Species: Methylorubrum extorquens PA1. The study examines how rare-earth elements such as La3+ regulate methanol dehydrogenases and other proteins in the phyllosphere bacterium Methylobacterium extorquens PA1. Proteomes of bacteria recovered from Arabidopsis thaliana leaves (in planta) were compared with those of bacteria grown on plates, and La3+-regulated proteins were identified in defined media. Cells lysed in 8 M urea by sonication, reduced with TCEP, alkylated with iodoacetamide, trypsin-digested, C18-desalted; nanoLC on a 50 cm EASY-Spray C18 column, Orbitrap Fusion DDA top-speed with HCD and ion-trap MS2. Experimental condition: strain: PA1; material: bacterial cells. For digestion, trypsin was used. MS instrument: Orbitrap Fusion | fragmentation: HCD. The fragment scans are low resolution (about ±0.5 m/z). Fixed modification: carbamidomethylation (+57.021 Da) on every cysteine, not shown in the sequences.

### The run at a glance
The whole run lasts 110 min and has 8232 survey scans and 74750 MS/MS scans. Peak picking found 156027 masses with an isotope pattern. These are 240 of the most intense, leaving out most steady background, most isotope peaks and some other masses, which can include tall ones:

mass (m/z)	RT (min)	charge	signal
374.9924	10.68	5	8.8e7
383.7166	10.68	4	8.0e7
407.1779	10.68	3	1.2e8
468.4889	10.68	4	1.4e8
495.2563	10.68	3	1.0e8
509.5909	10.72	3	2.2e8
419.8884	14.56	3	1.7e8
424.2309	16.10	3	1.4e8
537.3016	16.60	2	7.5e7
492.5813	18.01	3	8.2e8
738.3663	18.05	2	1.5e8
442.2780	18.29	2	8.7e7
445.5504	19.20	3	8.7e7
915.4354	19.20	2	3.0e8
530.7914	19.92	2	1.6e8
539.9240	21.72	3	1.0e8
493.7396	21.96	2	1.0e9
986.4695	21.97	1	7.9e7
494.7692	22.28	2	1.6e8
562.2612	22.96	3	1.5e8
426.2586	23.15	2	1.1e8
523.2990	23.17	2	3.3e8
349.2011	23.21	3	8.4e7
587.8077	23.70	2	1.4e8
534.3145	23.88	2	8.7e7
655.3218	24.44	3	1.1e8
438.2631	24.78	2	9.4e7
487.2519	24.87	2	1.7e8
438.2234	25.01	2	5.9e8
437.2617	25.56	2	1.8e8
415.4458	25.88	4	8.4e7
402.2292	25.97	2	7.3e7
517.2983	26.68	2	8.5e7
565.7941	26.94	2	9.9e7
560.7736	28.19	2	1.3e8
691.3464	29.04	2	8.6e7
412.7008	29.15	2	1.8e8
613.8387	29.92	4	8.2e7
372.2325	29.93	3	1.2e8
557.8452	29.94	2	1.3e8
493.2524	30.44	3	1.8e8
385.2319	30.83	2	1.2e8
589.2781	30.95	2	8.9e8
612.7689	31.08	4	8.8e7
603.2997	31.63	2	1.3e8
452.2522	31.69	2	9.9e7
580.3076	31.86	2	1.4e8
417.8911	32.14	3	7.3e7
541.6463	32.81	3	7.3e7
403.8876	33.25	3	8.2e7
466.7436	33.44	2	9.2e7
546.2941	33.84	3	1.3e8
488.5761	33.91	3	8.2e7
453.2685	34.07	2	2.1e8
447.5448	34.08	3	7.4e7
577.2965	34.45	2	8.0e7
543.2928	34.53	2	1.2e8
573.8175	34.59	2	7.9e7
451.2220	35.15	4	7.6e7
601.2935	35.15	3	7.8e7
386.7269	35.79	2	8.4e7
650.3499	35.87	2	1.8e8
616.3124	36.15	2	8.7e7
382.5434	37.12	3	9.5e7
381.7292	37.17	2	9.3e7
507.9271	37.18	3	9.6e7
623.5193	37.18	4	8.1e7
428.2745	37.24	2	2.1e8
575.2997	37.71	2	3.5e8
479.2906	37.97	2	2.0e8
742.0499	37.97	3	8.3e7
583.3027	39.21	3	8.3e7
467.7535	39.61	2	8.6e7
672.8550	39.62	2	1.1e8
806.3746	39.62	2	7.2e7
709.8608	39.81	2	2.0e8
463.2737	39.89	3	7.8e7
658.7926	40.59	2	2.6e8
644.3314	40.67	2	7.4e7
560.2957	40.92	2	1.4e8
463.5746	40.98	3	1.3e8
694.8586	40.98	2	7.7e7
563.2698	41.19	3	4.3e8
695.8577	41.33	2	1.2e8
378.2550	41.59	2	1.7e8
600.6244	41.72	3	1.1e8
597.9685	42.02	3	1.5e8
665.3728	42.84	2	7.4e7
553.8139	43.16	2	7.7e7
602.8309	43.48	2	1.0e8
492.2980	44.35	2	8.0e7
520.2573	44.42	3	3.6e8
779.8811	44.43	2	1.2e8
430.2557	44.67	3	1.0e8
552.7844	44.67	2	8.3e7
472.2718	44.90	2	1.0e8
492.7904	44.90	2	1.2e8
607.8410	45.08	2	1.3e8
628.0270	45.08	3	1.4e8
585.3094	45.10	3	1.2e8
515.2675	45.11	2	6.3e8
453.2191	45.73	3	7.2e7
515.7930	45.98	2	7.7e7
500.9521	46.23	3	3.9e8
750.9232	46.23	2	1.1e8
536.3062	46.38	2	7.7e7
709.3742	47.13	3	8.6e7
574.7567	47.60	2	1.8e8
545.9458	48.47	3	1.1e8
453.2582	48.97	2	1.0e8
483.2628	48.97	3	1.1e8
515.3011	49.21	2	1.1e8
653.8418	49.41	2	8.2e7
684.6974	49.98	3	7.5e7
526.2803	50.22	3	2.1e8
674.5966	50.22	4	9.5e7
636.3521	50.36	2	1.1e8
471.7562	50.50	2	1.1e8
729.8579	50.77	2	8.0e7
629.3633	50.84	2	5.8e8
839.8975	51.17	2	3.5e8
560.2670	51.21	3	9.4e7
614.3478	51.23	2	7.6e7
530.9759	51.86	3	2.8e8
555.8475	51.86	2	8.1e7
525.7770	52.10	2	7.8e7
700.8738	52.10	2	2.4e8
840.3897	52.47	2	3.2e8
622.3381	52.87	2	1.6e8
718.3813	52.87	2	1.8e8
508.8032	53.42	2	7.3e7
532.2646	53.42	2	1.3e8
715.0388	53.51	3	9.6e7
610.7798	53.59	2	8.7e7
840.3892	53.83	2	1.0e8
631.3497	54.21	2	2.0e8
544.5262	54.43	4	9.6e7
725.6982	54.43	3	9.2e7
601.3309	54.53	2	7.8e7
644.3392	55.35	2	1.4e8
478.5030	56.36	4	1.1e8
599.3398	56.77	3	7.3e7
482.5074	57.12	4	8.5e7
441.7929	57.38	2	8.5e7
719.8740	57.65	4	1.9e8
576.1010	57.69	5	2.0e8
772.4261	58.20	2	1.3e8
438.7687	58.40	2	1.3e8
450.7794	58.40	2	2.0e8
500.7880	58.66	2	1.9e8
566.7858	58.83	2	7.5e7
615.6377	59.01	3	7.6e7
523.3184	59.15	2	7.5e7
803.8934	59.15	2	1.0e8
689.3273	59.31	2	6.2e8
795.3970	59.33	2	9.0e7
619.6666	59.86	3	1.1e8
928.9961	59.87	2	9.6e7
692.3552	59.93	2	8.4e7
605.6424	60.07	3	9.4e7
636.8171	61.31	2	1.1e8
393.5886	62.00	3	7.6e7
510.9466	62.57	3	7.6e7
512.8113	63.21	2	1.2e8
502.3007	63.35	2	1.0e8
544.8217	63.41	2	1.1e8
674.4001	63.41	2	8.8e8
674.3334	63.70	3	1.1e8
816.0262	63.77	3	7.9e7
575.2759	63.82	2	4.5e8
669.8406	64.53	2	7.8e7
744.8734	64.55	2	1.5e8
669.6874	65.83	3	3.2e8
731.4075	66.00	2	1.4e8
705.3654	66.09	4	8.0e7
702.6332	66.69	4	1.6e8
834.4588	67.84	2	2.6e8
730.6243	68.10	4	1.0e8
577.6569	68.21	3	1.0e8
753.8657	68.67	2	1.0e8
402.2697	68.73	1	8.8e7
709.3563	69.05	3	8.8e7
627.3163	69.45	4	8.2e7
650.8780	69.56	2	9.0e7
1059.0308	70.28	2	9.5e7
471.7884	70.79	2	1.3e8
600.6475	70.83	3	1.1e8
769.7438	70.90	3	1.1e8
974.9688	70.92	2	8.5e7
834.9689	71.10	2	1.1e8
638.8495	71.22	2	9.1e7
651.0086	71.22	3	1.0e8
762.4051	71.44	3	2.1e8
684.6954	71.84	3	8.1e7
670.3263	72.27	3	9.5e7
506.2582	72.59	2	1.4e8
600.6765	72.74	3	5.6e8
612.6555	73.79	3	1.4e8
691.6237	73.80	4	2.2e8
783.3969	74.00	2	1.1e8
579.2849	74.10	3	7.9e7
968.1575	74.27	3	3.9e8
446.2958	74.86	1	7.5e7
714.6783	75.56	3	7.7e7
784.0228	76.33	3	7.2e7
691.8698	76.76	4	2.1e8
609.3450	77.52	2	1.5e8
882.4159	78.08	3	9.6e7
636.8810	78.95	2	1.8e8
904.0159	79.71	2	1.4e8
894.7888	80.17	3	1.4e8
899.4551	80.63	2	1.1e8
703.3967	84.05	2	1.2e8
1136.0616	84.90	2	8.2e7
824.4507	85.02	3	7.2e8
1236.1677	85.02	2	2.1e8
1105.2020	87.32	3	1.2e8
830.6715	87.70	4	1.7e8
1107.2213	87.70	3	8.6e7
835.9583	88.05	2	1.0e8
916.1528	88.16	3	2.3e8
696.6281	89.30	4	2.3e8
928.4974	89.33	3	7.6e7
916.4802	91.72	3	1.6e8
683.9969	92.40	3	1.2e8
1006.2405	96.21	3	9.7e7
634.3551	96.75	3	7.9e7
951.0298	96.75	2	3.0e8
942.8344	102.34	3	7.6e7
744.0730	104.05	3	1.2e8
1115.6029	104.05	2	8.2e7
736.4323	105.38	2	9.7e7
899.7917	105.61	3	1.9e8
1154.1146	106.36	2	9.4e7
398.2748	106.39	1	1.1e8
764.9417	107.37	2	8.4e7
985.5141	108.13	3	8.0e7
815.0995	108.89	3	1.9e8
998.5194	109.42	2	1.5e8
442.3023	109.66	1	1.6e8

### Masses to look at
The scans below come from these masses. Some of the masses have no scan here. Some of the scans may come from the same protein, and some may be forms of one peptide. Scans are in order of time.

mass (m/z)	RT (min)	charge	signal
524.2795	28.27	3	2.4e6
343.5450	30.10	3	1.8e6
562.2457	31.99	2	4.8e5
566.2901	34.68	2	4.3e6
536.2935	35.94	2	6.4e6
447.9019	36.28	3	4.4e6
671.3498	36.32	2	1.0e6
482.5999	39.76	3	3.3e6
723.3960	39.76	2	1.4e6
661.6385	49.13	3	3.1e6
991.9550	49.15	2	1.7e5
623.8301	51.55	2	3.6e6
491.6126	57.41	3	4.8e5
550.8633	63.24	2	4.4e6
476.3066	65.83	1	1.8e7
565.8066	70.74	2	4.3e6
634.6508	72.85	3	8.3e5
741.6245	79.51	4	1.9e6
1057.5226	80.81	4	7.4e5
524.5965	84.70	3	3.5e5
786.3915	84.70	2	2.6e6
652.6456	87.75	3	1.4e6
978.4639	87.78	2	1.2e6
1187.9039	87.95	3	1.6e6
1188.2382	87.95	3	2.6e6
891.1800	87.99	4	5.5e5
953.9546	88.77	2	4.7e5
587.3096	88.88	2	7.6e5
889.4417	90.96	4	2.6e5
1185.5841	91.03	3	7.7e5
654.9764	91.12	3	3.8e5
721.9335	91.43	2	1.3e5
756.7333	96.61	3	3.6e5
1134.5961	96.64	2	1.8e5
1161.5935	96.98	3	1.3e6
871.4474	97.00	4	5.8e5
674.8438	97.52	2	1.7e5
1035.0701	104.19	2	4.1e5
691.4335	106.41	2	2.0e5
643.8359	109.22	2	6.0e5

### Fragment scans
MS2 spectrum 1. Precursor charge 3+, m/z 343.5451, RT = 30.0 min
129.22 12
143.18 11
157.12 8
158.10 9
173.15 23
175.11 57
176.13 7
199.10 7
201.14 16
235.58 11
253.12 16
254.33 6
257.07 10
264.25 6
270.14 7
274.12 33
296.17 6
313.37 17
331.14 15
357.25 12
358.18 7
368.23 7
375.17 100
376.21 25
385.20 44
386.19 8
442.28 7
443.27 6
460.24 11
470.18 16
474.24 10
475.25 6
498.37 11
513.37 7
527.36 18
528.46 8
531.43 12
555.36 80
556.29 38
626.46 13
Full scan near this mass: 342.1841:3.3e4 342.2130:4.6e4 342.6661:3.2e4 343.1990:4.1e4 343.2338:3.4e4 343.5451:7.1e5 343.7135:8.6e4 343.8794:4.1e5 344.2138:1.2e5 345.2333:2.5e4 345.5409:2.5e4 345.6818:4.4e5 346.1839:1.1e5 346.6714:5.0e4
Peak labels: y1 +R 175.11, y2 +V 274.12, y3 +T 375.17, y4 +V 474.24, y5 +G 531.43, b2 +LR 270.14, b3 +D 385.20, b4 +L 498.37, b5 +G 555.36, y1-18 157.12, y1-17 158.10, y5-18 513.37, b2-17 253.12, b3-17 368.23, y2-17 or y5-18(2+) 257.07, a3 or y3-18 357.25, y3 iso1 376.21, b3 iso1 386.19, b5 iso1 556.29
Best hit: LRDLGVTVR [confident, 99%]

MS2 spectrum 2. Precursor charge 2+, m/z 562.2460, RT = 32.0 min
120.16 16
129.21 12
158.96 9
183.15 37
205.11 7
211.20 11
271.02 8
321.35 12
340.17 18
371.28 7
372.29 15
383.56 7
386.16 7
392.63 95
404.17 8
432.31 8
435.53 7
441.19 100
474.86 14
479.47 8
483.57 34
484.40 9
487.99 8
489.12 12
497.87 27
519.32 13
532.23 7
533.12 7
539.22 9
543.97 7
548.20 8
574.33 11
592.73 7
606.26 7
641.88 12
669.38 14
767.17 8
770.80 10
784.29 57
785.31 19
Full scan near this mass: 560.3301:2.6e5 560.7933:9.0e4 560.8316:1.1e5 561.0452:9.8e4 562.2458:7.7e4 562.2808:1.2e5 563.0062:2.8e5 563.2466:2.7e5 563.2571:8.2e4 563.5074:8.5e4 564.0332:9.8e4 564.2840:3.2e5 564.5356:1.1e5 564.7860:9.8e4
Peak labels: nothing assigned
Best hit: unidentified

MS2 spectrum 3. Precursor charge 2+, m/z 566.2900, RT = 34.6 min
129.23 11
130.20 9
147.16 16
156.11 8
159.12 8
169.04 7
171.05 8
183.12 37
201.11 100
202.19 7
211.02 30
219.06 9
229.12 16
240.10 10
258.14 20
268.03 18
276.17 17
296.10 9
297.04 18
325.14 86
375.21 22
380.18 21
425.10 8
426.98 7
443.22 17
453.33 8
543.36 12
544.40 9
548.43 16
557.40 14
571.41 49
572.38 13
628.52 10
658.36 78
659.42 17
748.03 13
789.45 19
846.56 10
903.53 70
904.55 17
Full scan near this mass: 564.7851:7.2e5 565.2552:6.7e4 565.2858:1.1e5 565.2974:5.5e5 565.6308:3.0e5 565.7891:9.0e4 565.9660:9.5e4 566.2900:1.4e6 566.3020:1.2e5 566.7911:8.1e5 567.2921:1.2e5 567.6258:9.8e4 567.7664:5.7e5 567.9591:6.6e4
Peak labels: y1 +K 147.16, y2 +E 276.17, y3 +V 375.21, y5 +PV 571.41, y6 +S 658.36, y7 +M 789.45, y8 +G 846.56, y9 +G 903.53, b2 +EV 229.12, b4-18 325.14, a2 201.11, a3 or y2-18 258.14, parent-18(2+) 557.40, y5 iso1 572.38, y6 iso1 659.42, y9 iso1 904.55
Best hit: EVGGMSPVVEK [confident, 99%]

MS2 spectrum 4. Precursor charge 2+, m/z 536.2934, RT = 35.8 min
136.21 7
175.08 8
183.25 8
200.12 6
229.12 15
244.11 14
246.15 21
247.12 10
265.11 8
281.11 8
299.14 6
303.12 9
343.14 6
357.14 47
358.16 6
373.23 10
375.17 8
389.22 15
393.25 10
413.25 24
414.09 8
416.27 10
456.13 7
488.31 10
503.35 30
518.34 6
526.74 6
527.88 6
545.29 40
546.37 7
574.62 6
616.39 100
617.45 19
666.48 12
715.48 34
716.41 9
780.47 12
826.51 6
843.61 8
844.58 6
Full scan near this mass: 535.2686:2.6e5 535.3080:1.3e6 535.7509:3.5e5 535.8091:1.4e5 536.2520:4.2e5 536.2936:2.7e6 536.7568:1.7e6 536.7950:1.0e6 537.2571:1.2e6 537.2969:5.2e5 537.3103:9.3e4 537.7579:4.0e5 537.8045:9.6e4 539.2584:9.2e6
Peak labels: y1 +R 175.08, y2 +A 246.15, y3 +E 375.17, y4 +I 488.31, y5 +G 545.29, y6 +A 616.39, y7 +V 715.48, y8 +Q 843.61, b2 +ID 229.12, b3 +Q 357.14, b4 +V 456.13, y8-18(2+) 413.25, y5 iso1 546.37, y6 iso1 617.45, y7 iso1 716.41, y8 iso1 844.58
Best hit: IDQVAGIEAR [confident, 99%]

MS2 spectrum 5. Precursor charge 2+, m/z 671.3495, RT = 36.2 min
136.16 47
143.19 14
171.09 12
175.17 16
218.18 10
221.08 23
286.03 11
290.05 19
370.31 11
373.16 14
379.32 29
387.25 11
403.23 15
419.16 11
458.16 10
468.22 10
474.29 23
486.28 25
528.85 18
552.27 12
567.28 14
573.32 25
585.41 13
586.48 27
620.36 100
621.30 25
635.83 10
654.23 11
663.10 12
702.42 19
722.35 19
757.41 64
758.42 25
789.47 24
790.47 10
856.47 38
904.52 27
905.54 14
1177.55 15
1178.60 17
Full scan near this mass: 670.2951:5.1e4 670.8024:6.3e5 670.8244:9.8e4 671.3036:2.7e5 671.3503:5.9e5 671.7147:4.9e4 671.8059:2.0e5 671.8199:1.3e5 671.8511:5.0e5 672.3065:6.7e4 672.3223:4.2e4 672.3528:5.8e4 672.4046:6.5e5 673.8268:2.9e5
Peak labels: y1 +R 175.17, y6 620.36, y7 +H 757.41, y7(2+) 379.32, y8 +V 856.47, y10(2+) +SL 528.85, y11(2+) +D 586.48, y12(2+) +V 635.83, b2 +AV 171.09, b3 +D 286.03, b4 +S 373.16, b5 +L 486.28, b6 +V 585.41, b7 +H 722.35, b5-18 468.22, b6-18 567.28, a2 143.19, imm(Y) 136.16, y6 iso1 621.30, y7 iso1 758.42
Best hit: AVDSLVHPYAGGR [confident, 99%]

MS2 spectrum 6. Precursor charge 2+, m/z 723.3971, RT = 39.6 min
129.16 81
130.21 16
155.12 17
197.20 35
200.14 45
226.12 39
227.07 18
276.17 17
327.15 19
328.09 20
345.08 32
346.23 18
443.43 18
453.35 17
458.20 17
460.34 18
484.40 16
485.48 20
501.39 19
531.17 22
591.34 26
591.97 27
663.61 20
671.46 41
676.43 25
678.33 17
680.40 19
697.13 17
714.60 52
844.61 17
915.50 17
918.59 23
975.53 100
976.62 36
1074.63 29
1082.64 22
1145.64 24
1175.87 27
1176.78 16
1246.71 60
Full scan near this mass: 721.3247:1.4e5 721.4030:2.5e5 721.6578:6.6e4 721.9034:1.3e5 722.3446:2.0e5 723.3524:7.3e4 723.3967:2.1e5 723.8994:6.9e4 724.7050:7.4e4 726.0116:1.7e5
Peak labels: y2 +EK 276.17, y4 +AL 460.34, y6 +SE 676.43, y8 +EI 918.59, y9 +G 975.53, y10 +V 1074.63, y12 +AT 1246.71, b2 +AK 200.14, y1-18 129.16, b5-18 453.35, a5 443.43, parent-18(2+) 714.60, y9 iso1 976.62
Best hit: AKATVGEISEALEK [confident, 99%]

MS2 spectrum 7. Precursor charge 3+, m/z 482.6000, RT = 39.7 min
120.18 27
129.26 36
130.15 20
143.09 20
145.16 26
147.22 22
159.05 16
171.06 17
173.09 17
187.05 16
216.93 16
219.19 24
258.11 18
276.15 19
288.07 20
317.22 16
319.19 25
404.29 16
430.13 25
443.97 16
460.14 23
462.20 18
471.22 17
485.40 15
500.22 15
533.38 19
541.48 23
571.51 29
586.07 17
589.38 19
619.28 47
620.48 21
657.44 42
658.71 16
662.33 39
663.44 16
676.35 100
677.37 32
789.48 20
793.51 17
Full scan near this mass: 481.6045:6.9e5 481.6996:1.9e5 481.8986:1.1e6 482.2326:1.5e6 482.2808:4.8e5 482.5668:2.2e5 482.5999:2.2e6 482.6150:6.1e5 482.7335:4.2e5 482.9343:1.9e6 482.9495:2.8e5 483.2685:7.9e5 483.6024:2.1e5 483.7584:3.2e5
Peak labels: y1 +K 147.22, y2 +E 276.15, y5 +EAL 589.38, y6 +S 676.35, y7 +I 789.48, b5 471.22, b7 +GE 657.44, b12(2+) 586.07, y1-18 129.26, y6 iso1 677.37
Best hit: AKATVGEISEALEK [confident, 99%]

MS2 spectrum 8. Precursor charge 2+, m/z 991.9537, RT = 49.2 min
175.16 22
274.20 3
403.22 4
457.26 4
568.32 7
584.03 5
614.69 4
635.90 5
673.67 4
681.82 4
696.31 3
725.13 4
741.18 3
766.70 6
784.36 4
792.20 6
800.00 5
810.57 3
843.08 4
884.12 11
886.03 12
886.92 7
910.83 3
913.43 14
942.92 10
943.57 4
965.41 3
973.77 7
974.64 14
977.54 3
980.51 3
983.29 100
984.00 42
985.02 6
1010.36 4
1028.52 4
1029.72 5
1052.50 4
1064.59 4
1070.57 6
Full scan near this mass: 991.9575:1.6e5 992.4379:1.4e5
Peak labels: y1 +R 175.16, y7 913.43, y8 +D 1028.52, b10 1070.57, b2-18 274.20, b4-17 403.22, b10-18 1052.50, parent-18(2+) 983.29
Best hit: QYAGFSTAEDSNAFYRR [fairly confident, 90%]

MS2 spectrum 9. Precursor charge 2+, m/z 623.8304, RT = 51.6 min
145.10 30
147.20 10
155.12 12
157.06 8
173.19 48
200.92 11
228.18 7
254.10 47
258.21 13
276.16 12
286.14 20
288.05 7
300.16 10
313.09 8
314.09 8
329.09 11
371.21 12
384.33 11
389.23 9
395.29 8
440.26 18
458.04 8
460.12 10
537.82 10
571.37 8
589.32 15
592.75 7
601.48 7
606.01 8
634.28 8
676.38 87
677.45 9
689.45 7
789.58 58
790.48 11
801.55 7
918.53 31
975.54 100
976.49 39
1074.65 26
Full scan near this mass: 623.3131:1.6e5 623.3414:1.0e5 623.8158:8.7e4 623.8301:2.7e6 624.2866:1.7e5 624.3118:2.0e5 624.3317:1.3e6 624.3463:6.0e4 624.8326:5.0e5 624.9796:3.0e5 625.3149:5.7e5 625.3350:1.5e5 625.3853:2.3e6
Against scan 7, this peptide measures about 199.13 Da lighter. Shared peaks include scan 7's y1, y2, y5, y6 and y7.
Peak labels: y1 +K 147.20, y2 +E 276.16, y3 +L 389.23, y5 +EA 589.32, y6 +S 676.38, y7 +I 789.58, y7(2+) 395.29, y8 +E 918.53, y9 +G 975.54, y10 +V 1074.65, y10(2+) 537.82, b2 +AT 173.19, b4 +VG 329.09, y2-18 258.21, y3-18 371.21, b2-18 155.12, b3-18 254.10, b5-18 440.26, a2 145.10, y8(2+) or y4 460.12, y6 iso1 677.45, y7 iso1 790.48, y9 iso1 976.49
Best hit: ATVGEISEALEK [confident, 99%]

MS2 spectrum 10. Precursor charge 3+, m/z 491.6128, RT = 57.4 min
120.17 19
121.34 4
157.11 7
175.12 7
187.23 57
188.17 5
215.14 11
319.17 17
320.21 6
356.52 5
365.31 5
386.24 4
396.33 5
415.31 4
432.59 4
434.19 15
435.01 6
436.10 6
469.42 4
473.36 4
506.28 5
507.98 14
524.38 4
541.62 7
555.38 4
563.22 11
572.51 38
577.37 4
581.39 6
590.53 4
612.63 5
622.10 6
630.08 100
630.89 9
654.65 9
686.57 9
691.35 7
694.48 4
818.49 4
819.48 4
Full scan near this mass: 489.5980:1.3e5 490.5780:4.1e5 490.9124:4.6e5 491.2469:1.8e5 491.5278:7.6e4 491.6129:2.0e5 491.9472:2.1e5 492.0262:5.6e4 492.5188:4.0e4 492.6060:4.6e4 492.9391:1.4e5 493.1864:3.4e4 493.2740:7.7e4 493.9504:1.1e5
Peak labels: y1 +R 175.12, y6(2+) 356.52, y8(2+) +GV 434.19, y9(2+) +F 507.98, y10(2+) +E 572.51, y11(2+) +D 630.08, y12(2+) +I 686.57, b2 +TI 215.14, y4-17 524.38, a2 187.23, imm(F) 120.17
Best hit: TIDEFGVVAPLRR [confident, 99%]

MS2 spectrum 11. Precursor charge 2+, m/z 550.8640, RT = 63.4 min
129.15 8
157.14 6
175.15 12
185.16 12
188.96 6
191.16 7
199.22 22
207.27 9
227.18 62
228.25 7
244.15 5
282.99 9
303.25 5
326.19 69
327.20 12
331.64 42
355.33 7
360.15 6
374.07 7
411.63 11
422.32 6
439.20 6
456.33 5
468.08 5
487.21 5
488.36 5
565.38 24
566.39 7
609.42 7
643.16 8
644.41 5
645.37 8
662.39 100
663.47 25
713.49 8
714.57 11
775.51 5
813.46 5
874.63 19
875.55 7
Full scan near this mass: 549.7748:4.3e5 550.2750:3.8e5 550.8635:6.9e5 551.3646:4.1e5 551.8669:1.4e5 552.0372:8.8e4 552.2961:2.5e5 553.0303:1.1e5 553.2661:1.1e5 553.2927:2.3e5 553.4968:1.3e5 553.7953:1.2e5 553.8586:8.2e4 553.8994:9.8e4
Peak labels: y1 +R 175.15, y5 565.38, y6 +P 662.39, y6(2+) 331.64, y7 +I 775.51, y8 +V 874.63, b2 +II 227.18, b3 +V 326.19, b4 +I 439.20, y1-18 157.14, y6-18 644.41, y6-17 645.37, b4-17 422.32, b7-17 713.49, a2 199.22, y5 iso1 566.39, y6 iso1 663.47, y8 iso1 875.55
Best hit: IIVIPPPPVR [confident, 99%]

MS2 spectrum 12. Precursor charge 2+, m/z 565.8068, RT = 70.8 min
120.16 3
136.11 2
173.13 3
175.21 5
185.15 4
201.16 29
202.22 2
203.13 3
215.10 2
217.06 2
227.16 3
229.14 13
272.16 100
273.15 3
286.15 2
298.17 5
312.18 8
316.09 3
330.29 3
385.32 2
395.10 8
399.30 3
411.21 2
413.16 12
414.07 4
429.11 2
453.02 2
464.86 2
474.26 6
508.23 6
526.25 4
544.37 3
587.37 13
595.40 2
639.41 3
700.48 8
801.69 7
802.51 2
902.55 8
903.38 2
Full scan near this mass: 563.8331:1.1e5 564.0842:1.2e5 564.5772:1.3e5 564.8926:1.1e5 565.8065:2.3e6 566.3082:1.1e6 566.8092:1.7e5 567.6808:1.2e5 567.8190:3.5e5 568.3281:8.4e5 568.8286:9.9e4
Peak labels: y1 +R 175.21, y2 +P 272.16, y4 +SD 474.26, y5 +L 587.37, y6 +L 700.48, y8 +TT 902.55, b2 +DI 229.14, b3 +T 330.29, b5 +TL 544.37, b3-18 312.18, b4-18 413.16, b5-18 526.25, b6-18 639.41, a2 201.16, b4-18 iso1 414.07, y8 iso1 903.38
Best hit: DITTLLSDPR [confident, 99%]

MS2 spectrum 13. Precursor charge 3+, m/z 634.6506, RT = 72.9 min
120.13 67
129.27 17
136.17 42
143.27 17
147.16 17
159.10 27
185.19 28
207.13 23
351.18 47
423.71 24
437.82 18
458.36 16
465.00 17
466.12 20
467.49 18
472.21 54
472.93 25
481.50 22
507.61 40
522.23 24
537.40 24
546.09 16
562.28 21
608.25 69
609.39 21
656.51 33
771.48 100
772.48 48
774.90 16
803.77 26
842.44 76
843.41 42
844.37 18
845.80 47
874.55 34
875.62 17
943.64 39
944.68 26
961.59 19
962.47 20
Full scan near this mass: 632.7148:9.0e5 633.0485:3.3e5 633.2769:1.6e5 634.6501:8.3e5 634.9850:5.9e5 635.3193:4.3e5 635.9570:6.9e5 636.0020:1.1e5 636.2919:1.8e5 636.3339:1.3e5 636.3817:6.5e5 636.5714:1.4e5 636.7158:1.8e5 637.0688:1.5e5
Peak labels: y1 +K 147.16, y3 +GF 351.18, y4 +D 466.12, y5 +A 537.40, y6 +A 608.25, y7 +Y 771.48, y8 +A 842.44, b6 656.51, b8 +FA 874.55, b8(2+) 437.82, b9 +S 961.59, b9(2+) 481.50, y1-18 129.27, imm(F) 120.13, imm(Y) 136.17, y6 iso1 609.39, y7 iso1 772.48, y8 iso1 843.41, b8 iso1 875.62
Best hit: SSRIPDFASVAYAADGFK [confident, 99%]

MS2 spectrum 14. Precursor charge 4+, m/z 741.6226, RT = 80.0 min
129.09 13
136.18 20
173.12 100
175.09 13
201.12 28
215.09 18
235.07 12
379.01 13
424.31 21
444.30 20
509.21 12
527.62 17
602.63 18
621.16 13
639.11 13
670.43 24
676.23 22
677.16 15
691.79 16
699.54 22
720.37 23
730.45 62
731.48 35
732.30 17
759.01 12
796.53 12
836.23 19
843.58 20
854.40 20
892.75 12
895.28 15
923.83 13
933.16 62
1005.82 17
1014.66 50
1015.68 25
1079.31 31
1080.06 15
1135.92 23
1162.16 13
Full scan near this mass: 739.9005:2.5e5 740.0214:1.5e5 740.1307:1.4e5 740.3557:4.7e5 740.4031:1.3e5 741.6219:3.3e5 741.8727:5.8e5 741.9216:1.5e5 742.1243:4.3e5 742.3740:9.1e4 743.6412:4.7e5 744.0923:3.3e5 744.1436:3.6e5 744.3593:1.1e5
Peak labels: y1 +R 175.09, y4 +PGD 444.30, y7(2+) +AIK 379.01, y14(2+) 796.53, y17(2+) +GTD 933.16, y18(2+) +Y 1014.66, y19(2+) +E 1079.31, y20(2+) +L 1135.92, b2 +TV 201.12, y21-18(2+) 1162.16, b7-18 676.23, a2 173.12, y8-17 or y15(2+) 854.40, imm(Y) 136.18
Best hit: TVSTAYALEYGTDEIEIHVDAIKPGDR [fairly confident, 90%]

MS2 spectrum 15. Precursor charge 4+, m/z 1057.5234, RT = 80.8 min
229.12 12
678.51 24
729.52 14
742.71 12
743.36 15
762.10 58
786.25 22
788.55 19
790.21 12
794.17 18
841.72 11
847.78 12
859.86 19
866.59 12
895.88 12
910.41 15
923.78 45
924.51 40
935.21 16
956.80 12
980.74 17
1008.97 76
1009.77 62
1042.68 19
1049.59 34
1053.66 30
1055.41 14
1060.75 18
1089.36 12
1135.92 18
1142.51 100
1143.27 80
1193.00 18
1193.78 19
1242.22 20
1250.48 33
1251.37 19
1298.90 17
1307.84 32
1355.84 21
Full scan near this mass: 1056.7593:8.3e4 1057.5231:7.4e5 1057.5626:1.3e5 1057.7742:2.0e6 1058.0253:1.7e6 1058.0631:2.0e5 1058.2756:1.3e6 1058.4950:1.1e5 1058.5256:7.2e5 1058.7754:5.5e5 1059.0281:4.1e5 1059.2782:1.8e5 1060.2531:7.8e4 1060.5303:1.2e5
Peak labels: y15(2+) 786.25, y18(2+) +GAF 923.78, y20(2+) +GI 1008.97, y22(3+) +AV 729.52, y23(2+) +P 1142.51, y23(3+) 762.10, y24(2+) +T 1193.00, y25(2+) +D 1250.48, b2 +VE 229.12, b7 788.55
Best hit: VEMGQKDYTTNSFLNDTPAVGIGAFQRPGTNALEAAESVK [fairly confident, 90%]

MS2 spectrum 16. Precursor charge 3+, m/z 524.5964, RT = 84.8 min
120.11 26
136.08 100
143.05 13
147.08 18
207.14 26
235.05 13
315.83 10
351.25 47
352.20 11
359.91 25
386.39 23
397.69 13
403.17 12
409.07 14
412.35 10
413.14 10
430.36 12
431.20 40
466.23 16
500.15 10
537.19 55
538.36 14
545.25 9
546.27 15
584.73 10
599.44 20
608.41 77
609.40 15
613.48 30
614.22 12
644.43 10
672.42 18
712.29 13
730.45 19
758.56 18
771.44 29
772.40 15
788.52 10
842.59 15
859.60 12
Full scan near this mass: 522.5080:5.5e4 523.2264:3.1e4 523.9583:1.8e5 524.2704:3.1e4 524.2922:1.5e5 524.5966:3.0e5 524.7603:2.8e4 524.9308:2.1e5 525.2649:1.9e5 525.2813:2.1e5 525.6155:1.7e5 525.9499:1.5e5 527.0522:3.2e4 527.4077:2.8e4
Against scan 13, this peptide measures about 330.16 Da lighter. Recurring here: that scan's y1, y3, y4, y5, y6, y7 and y8.
Peak labels: y1 +K 147.08, y3 +GF 351.25, y4 +D 466.23, y5 +A 537.19, y6 +A 608.41, y7 +Y 771.44, y7(2+) 386.39, y8 +A 842.59, b7 730.45, imm(F) 120.11, imm(Y) 136.08, y3 iso1 352.20, y5 iso1 538.36, y6 iso1 609.40, y7 iso1 772.40
Best hit: IPDFASVAYAADGFK [confident, 99%]

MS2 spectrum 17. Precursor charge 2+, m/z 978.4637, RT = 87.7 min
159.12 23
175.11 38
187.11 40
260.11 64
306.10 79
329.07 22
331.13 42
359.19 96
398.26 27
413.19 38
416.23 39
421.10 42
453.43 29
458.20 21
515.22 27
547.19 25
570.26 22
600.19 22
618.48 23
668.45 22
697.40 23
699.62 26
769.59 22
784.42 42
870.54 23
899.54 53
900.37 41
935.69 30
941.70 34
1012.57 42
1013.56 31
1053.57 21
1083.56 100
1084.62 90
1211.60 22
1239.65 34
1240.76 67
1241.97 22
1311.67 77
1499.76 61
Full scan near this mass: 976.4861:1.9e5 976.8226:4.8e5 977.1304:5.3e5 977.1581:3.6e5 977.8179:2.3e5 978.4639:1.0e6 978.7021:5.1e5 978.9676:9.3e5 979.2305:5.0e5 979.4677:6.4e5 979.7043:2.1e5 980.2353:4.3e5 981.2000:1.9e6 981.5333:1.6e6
Peak labels: y1 +R 175.11, y2 +M 306.10, y3 +D 421.10, y5 +IY 697.40, y6 +S 784.42, y7 +D 899.54, y8 +I 1012.57, y9 +A 1083.56, y11 +GV 1239.65, b2 +VS 187.11, b4 +GD 359.19, b5 +V 458.20, b6 +G 515.22, a2 159.12, y8 iso1 1013.56
Best hit: VSGDVGMAGVAIDSIYDMR [confident, 99%]

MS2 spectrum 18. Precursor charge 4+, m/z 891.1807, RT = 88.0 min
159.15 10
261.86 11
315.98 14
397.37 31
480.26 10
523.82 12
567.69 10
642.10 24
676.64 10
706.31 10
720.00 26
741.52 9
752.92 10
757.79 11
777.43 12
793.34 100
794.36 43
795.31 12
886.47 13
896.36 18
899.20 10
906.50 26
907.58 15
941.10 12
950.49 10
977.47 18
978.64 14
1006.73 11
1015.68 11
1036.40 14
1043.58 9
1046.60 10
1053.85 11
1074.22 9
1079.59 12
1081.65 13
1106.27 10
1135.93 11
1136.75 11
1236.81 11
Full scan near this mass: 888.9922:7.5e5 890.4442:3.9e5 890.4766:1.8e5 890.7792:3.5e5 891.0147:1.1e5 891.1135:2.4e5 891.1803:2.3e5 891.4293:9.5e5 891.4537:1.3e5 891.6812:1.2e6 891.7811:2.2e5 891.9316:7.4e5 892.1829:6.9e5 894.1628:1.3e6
Peak labels: y4 480.26, y7 +PTD 793.34, y7(2+) 397.37, y8 +L 906.50, y9 +A 977.47, y21(2+) 1135.93, b6 706.31, b7 +A 777.43, b22(2+) 1136.75, b24(2+) +EA 1236.81, y7 iso1 794.36, y8 iso1 907.58, y9 iso1 978.64
Best hit: TCIEAMAATQGGTQSLHTNALDEALALPTDFSAR [fairly confident, 90%]

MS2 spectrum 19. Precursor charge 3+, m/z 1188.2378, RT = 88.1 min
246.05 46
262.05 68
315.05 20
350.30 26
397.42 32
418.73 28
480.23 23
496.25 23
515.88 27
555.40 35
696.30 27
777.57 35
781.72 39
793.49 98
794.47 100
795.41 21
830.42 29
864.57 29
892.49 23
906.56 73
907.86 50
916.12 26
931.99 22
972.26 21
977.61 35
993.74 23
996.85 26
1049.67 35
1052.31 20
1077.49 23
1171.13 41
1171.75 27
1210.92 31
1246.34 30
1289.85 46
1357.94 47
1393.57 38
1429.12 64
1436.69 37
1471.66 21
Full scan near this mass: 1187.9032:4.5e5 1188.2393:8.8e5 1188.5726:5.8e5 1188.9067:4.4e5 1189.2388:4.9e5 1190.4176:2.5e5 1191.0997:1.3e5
Peak labels: y2 +AR 246.05, y4 +FS 480.23, y6 +TD 696.30, y7 +P 793.49, y7(2+) 397.42, y8 +L 906.56, y9 +A 977.61, y26(2+) 1357.94, y27(2+) +A 1393.57, y28(2+) +A 1429.12, y29(3+) +M 996.85, b2 +TC 262.05, b7 777.57, b10 +ATQ 1077.49, b8-18 830.42
Best hit: TCIEAMAATQGGTQSLHTNALDEALALPTDFSAR with an M+1 precursor [leaning, 70%] / TCIEAMAATQGGTQSLHTN(deam)ALDEALALPTDFSAR [doubtful, 15%] / something unlisted [doubtful, 15%]
The 1 Da shift has two readings: isotope or deamidation.

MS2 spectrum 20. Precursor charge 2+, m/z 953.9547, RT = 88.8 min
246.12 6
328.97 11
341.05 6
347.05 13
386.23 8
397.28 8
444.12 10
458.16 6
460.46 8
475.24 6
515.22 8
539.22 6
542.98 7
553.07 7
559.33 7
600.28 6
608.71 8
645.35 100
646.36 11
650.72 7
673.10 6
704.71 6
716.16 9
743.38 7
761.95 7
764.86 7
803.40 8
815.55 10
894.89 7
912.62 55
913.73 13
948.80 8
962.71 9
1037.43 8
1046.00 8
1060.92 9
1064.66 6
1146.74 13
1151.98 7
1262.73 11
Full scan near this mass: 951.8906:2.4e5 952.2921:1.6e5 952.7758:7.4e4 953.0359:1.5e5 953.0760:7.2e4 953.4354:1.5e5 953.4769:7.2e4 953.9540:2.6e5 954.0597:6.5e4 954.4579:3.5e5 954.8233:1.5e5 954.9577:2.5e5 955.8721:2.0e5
Peak labels: y5 645.35, y7 +GL 815.55, y8 +P 912.62, y10 +SF 1146.74, b3 +EGC 347.05, b6 +EGI 646.36, b12 1262.73, b4-18 458.16, b5-18 515.22, b7-18 743.38, y8 iso1 913.73
Best hit: EGCEGIDSFPGLPPYLR [fairly confident, 90%]

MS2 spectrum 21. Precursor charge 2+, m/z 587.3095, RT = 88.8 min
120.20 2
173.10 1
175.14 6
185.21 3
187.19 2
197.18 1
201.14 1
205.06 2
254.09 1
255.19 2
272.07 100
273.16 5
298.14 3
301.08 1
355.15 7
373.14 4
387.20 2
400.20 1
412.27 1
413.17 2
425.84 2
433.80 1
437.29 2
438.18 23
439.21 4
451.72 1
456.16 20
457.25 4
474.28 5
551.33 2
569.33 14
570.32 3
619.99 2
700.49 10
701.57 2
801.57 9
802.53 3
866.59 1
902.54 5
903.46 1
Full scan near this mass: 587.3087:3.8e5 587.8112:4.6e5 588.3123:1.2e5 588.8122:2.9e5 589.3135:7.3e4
Relative to scan 12, the neutral mass is about 43.01 Da heavier. Shared peaks include scan 12's y1 and y6. Moved by the same mass: scan 12's b3 to 373.14.
Peak labels: y1 +R 175.14, y3 +DP 387.20, y6 +LLS 700.49, y7 +T 801.57, b3 +(carb)-DIT 373.14, b3-18 355.15, b2 or y2 272.07, b4-18 or y4-18 456.16, b5-18 or y5-18 569.33, y6 iso1 701.57, y7 iso1 802.53
Best hit: (carb)-DITTLLSDPR [fairly confident, 90%]

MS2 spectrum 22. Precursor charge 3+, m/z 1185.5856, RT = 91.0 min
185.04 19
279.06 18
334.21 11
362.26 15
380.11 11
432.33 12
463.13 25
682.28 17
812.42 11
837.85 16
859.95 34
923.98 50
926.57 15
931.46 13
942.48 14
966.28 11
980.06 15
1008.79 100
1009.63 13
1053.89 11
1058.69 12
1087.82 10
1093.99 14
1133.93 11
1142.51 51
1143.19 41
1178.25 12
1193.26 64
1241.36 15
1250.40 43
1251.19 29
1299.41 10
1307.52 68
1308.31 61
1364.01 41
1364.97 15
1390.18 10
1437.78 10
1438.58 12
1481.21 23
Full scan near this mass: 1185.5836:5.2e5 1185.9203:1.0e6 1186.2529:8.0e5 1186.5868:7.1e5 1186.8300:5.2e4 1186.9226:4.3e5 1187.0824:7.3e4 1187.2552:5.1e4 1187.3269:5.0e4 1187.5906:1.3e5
Against scan 15, this peptide measures about 672.33 Da lighter. The peaks in common include scan 15's y20(2+), y23(2+) and y25(2+).
Peak labels: y19(2+) 980.06, y20(2+) +G 1008.79, y22(2+) +AV 1093.99, y23(2+) +P 1142.51, y25(2+) +DT 1250.40, y26(2+) +N 1307.52, y27(2+) +L 1364.01, y29(2+) +SF 1481.21, b2 +DY 279.06, b3 +T 380.11, b6 +TNS 682.28, b8 +FL 942.48, y25-18(2+) 1241.36, b3-18 362.26, b4-18 463.13, b7-17 812.42
Best hit: DYTTNSFLNDTPAVGIGAFQRPGTNALEAAESVK [fairly confident, 90%]

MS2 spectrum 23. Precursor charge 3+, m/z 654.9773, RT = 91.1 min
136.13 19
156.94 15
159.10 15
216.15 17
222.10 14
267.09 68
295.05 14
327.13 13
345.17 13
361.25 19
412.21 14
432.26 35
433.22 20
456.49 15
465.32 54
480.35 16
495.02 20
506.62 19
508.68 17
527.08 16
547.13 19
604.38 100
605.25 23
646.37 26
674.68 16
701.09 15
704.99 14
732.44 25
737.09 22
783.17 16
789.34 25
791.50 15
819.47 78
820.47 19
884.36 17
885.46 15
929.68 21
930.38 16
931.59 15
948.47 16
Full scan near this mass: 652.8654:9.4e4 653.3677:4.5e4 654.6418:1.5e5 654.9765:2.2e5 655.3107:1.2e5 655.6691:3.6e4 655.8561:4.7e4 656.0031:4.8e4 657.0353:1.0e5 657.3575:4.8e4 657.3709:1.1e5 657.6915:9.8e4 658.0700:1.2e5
Peak labels: nothing assigned
Best hit: unknown

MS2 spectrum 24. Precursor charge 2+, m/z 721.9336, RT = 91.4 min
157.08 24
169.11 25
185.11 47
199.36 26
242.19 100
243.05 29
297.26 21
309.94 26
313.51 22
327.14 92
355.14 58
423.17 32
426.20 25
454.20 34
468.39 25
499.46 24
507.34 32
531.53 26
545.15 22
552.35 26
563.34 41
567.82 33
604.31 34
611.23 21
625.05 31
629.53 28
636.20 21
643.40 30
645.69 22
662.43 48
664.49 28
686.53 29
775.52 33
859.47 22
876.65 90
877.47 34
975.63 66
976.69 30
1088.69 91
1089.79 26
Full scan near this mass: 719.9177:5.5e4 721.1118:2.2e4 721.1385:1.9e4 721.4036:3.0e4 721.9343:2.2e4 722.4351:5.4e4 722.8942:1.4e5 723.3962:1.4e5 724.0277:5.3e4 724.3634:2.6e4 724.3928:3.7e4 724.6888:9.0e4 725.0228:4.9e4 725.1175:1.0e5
Peak labels: y5 563.34, y6 +V 662.43, y7 +L 775.52, y8 +T 876.65, y9 +V 975.63, y10 +L 1088.69, y10(2+) 545.15, b2 +IA 185.11, b3 +G 242.19, b5 +IL 468.39, y8-17 859.47, y1-18 or a2 157.08, y8 iso1 877.47, y9 iso1 976.69, y10 iso1 1089.79
Best hit: IAGILVTLVESTAR [confident, 99%]

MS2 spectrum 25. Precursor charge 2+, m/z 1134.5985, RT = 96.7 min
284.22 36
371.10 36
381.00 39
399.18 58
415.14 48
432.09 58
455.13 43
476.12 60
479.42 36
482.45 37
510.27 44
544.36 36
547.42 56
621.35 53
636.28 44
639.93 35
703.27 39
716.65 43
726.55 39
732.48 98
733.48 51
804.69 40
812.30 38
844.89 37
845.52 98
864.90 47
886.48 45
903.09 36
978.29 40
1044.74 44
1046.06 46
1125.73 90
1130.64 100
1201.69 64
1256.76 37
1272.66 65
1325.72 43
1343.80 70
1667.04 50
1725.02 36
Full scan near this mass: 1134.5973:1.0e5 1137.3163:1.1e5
Peak labels: y4 476.12, y5 +A 547.42, y7 +GQ 732.48, y8 +I 845.52, y11 +GEV 1130.64, y12 +A 1201.69, y13 +A 1272.66, y14 +A 1343.80, y17 +PLL 1667.04, b4 432.09, b8 812.30, b4-17 415.14, parent-18(2+) 1125.73, y7 iso1 733.48
Best hit: QSSEIGPLLAAAGEVIGQANQSK [confident, 99%]

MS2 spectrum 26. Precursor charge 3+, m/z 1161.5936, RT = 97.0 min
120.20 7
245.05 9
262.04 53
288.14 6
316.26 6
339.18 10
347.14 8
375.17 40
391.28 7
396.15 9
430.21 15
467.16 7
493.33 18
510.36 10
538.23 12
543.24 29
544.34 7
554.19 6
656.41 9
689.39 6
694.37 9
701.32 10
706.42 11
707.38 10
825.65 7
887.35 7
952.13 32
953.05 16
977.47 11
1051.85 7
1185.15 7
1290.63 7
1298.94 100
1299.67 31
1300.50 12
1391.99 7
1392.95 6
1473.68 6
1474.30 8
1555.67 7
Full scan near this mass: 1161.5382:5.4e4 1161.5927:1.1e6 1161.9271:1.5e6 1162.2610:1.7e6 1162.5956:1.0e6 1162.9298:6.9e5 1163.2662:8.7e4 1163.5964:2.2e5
Peak labels: y8 977.47, y15(2+) 825.65, y18(2+) +PGV 952.13, y20(2+) +AQ 1051.85, y25(2+) 1298.94, y27(2+) +SV 1391.99, y28(2+) +Y 1473.68, b2 +FN 262.04, b3 +L 375.17, b4 +Y 538.23, b5 +Y 701.32, b7 +SV 887.35, b2-17 245.05, a3 347.14
Best hit: FNLYYSVPLQGVAQPGVSTGQALDTMEEIAKR [fairly confident, 90%]

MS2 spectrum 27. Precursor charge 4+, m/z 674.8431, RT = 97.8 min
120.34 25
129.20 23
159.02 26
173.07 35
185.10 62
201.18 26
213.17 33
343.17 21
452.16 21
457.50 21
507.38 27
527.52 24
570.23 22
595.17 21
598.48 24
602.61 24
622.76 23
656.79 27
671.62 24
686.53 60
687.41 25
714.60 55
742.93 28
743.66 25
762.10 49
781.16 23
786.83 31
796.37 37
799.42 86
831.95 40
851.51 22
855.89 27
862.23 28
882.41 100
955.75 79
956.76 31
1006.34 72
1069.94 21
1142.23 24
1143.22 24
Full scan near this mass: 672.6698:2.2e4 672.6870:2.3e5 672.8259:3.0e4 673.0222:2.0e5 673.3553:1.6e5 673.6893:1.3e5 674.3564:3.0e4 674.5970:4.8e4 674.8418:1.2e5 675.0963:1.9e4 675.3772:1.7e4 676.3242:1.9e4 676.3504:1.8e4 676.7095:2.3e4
Peak labels: y11(2+) 686.53, y12(2+) +I 742.93, y13(2+) +L 799.42, y14(2+) +L 855.89, b3 +ADR 343.17, b18(2+) 1006.34, imm(W) 159.02
Best hit: ADRDDQGGGNLLIEWIEEGISRPR [tentative, 60%] / something unlisted [tentative, 40%]

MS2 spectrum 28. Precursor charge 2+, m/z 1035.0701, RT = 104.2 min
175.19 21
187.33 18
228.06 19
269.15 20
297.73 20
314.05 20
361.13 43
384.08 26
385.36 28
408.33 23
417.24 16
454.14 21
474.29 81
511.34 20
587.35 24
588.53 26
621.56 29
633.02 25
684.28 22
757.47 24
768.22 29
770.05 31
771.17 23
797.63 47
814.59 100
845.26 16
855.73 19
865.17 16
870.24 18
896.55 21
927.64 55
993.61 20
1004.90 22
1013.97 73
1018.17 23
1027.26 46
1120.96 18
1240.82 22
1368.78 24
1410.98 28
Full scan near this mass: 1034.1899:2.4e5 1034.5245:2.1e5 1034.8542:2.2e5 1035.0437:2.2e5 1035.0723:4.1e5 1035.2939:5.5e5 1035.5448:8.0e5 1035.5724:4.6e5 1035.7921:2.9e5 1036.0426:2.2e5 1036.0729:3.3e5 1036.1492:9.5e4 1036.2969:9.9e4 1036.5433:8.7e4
Peak labels: y1 +R 175.19, y3 +PI 385.36, y11 1240.82, y13 +VA 1410.98, y15(2+) +GA 770.05, b3 +(carb)-GFI 361.13, b4 +L 474.29, b6 +GG 588.53, y7-18 757.47
Best hit: (carb)-GFILGGAVAHQLSSGFVPIR [tentative, 40%] / something unlisted [tentative, 60%]

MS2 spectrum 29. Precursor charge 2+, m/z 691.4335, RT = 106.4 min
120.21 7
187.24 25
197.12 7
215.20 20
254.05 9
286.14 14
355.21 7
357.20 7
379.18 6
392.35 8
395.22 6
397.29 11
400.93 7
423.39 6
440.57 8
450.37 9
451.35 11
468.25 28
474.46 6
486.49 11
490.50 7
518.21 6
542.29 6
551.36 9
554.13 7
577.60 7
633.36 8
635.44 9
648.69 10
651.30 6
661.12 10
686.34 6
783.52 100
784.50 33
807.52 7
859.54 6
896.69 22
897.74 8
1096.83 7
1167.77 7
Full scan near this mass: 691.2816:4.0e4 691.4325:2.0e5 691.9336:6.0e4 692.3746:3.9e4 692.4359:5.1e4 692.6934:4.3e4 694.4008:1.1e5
Peak labels: y3 +LWR 474.46, y5 +VL 686.34, y6 +P 783.52, y6(2+) 392.35, y7 +I 896.69, y9 +SL 1096.83, y10 +A 1167.77, b2 +TL 215.20, b3 +A 286.14, b5 +SL 486.49, b2-18 197.12, b4-18 355.21, b5-18 468.25, a2 187.24, y6 iso1 784.50, y7 iso1 897.74
Best hit: TLASLIPVLLWR [confident, 99%]

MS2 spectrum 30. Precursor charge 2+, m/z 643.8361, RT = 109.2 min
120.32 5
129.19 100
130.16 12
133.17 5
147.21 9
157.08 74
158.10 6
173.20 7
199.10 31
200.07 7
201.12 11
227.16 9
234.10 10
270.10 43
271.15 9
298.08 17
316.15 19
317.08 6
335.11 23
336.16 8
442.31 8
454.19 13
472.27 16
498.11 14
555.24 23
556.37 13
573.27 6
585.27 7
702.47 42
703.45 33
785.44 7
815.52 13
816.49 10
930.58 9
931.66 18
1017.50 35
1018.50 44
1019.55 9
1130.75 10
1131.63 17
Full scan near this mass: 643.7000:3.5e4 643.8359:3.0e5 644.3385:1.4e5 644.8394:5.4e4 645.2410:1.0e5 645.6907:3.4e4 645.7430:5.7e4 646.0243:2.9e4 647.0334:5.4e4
Peak labels: y1 +K 147.21, y2 +S 234.10, y3 +T 335.11, y4 +Y 498.11, y5 +G 555.24, y6 +F 702.47, y7 +I 815.52, y8 +D 930.58, y9 +S 1017.50, y10 +I 1130.75, b1 +(carb)-I 157.08, b2 +I 270.10, b4 +SD 472.27, b5 +I 585.27, b4-18 454.19, a1 129.19, imm(F) 120.32
Best hit: (carb)-IISDIFGYTSK [fairly confident, 90%]

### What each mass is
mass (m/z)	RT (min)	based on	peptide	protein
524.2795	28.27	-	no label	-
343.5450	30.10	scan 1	LRDLGVTVR	apt
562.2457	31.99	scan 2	no label	-
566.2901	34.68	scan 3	EVGGMSPVVEK	scpA
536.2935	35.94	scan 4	IDQVAGIEAR	apt
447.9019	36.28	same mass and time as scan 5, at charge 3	AVDSLVHPYAGGR	apt
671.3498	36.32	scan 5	AVDSLVHPYAGGR	apt
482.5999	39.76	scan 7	AKATVGEISEALEK	scpA
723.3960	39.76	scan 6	AKATVGEISEALEK	scpA
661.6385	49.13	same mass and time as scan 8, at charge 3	QYAGFSTAEDSNAFYRR	scpA
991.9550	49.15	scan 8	QYAGFSTAEDSNAFYRR	scpA
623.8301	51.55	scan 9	ATVGEISEALEK	scpA
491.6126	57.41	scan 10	TIDEFGVVAPLRR	rocF
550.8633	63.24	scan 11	IIVIPPPPVR	Efflux pump membrane transporter (A0A1S1PAG3)
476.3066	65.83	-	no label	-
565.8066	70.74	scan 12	DITTLLSDPR	apt
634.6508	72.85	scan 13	SSRIPDFASVAYAADGFK	scpA
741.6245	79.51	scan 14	TVSTAYALEYGTDEIEIHVDAIKPGDR	apt
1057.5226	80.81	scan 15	VEMGQKDYTTNSFLNDTPAVGIGAFQRPGTNALEAAESVK	Efflux pump membrane transporter (A0A1S1PAG3)
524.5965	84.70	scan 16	IPDFASVAYAADGFK	scpA
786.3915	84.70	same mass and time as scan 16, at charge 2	IPDFASVAYAADGFK	scpA
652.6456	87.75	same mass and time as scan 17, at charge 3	VSGDVGMAGVAIDSIYDMR	scpA
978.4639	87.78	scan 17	VSGDVGMAGVAIDSIYDMR	scpA
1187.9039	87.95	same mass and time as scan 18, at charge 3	TCIEAMAATQGGTQSLHTNALDEALALPTDFSAR	scpA
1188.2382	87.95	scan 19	TCIEAMAATQGGTQSLHTNALDEALALPTDFSAR with an M+1 precursor (uncertain)	scpA
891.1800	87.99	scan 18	TCIEAMAATQGGTQSLHTNALDEALALPTDFSAR	scpA
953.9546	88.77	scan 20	EGCEGIDSFPGLPPYLR	scpA
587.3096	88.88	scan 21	(carb)-DITTLLSDPR	apt
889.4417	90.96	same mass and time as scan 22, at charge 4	DYTTNSFLNDTPAVGIGAFQRPGTNALEAAESVK	Efflux pump membrane transporter (A0A1S1PAG3)
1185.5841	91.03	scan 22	DYTTNSFLNDTPAVGIGAFQRPGTNALEAAESVK	Efflux pump membrane transporter (A0A1S1PAG3)
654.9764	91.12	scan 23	no label	-
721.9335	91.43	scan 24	IAGILVTLVESTAR	Blue-light-activated histidine kinase (A0AAX3WNX5)
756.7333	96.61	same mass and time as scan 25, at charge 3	QSSEIGPLLAAAGEVIGQANQSK	Efflux pump membrane transporter (A0A1S1PAG3)
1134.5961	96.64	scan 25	QSSEIGPLLAAAGEVIGQANQSK	Efflux pump membrane transporter (A0A1S1PAG3)
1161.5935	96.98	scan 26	FNLYYSVPLQGVAQPGVSTGQALDTMEEIAKR	Efflux pump membrane transporter (A0A1S1PAG3)
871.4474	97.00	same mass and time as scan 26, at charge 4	FNLYYSVPLQGVAQPGVSTGQALDTMEEIAKR	Efflux pump membrane transporter (A0A1S1PAG3)
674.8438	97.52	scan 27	ADRDDQGGGNLLIEWIEEGISRPR (uncertain)	Blue-light-activated histidine kinase (A0AAX3WNX5), if the peptide is right
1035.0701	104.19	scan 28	(carb)-GFILGGAVAHQLSSGFVPIR (only a guess)	apt, if the peptide is right
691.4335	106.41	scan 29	TLASLIPVLLWR	Blue-light-activated histidine kinase (A0AAX3WNX5)
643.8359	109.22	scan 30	(carb)-IISDIFGYTSK	scpA

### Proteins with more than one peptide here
- Scans 1, 4, 5, 12, 14 and 21: 5 peptides of Adenine phosphoribosyltransferase (apt, A9W0A8, Methylorubrum extorquens). These scans cover residues 28-37, 42-64, 93-119 and 165-173 of its 181 residues. Scan 28 may belong here too.
- Scans 3, 6, 7, 8, 9, 13, 16, 17, 18, 19, 20 and 30: 10 peptides of Methylmalonyl-CoA mutase (scpA, A0AAX3WGS6, Methylorubrum extorquens). These scans cover residues 2-19, 47-63, 79-95, 123-141, 211-221, 339-372, 526-539 and 558-568 of its 721 residues.
- Scans 11, 15, 22, 25 and 26: 5 peptides of Efflux pump membrane transporter (BK022_01270, A0A1S1PAG3, Methylorubrum extorquens). These scans cover residues 270-309, 672-681, 697-719 and 827-858 of its 1069 residues.
- Scans 24 and 29: 2 peptides of Blue-light-activated histidine kinase (KEC54_11980, A0AAX3WNX5, Methylorubrum extorquens). These scans cover residues 144-157 and 331-342 of its 655 residues. Scan 27 may belong here too.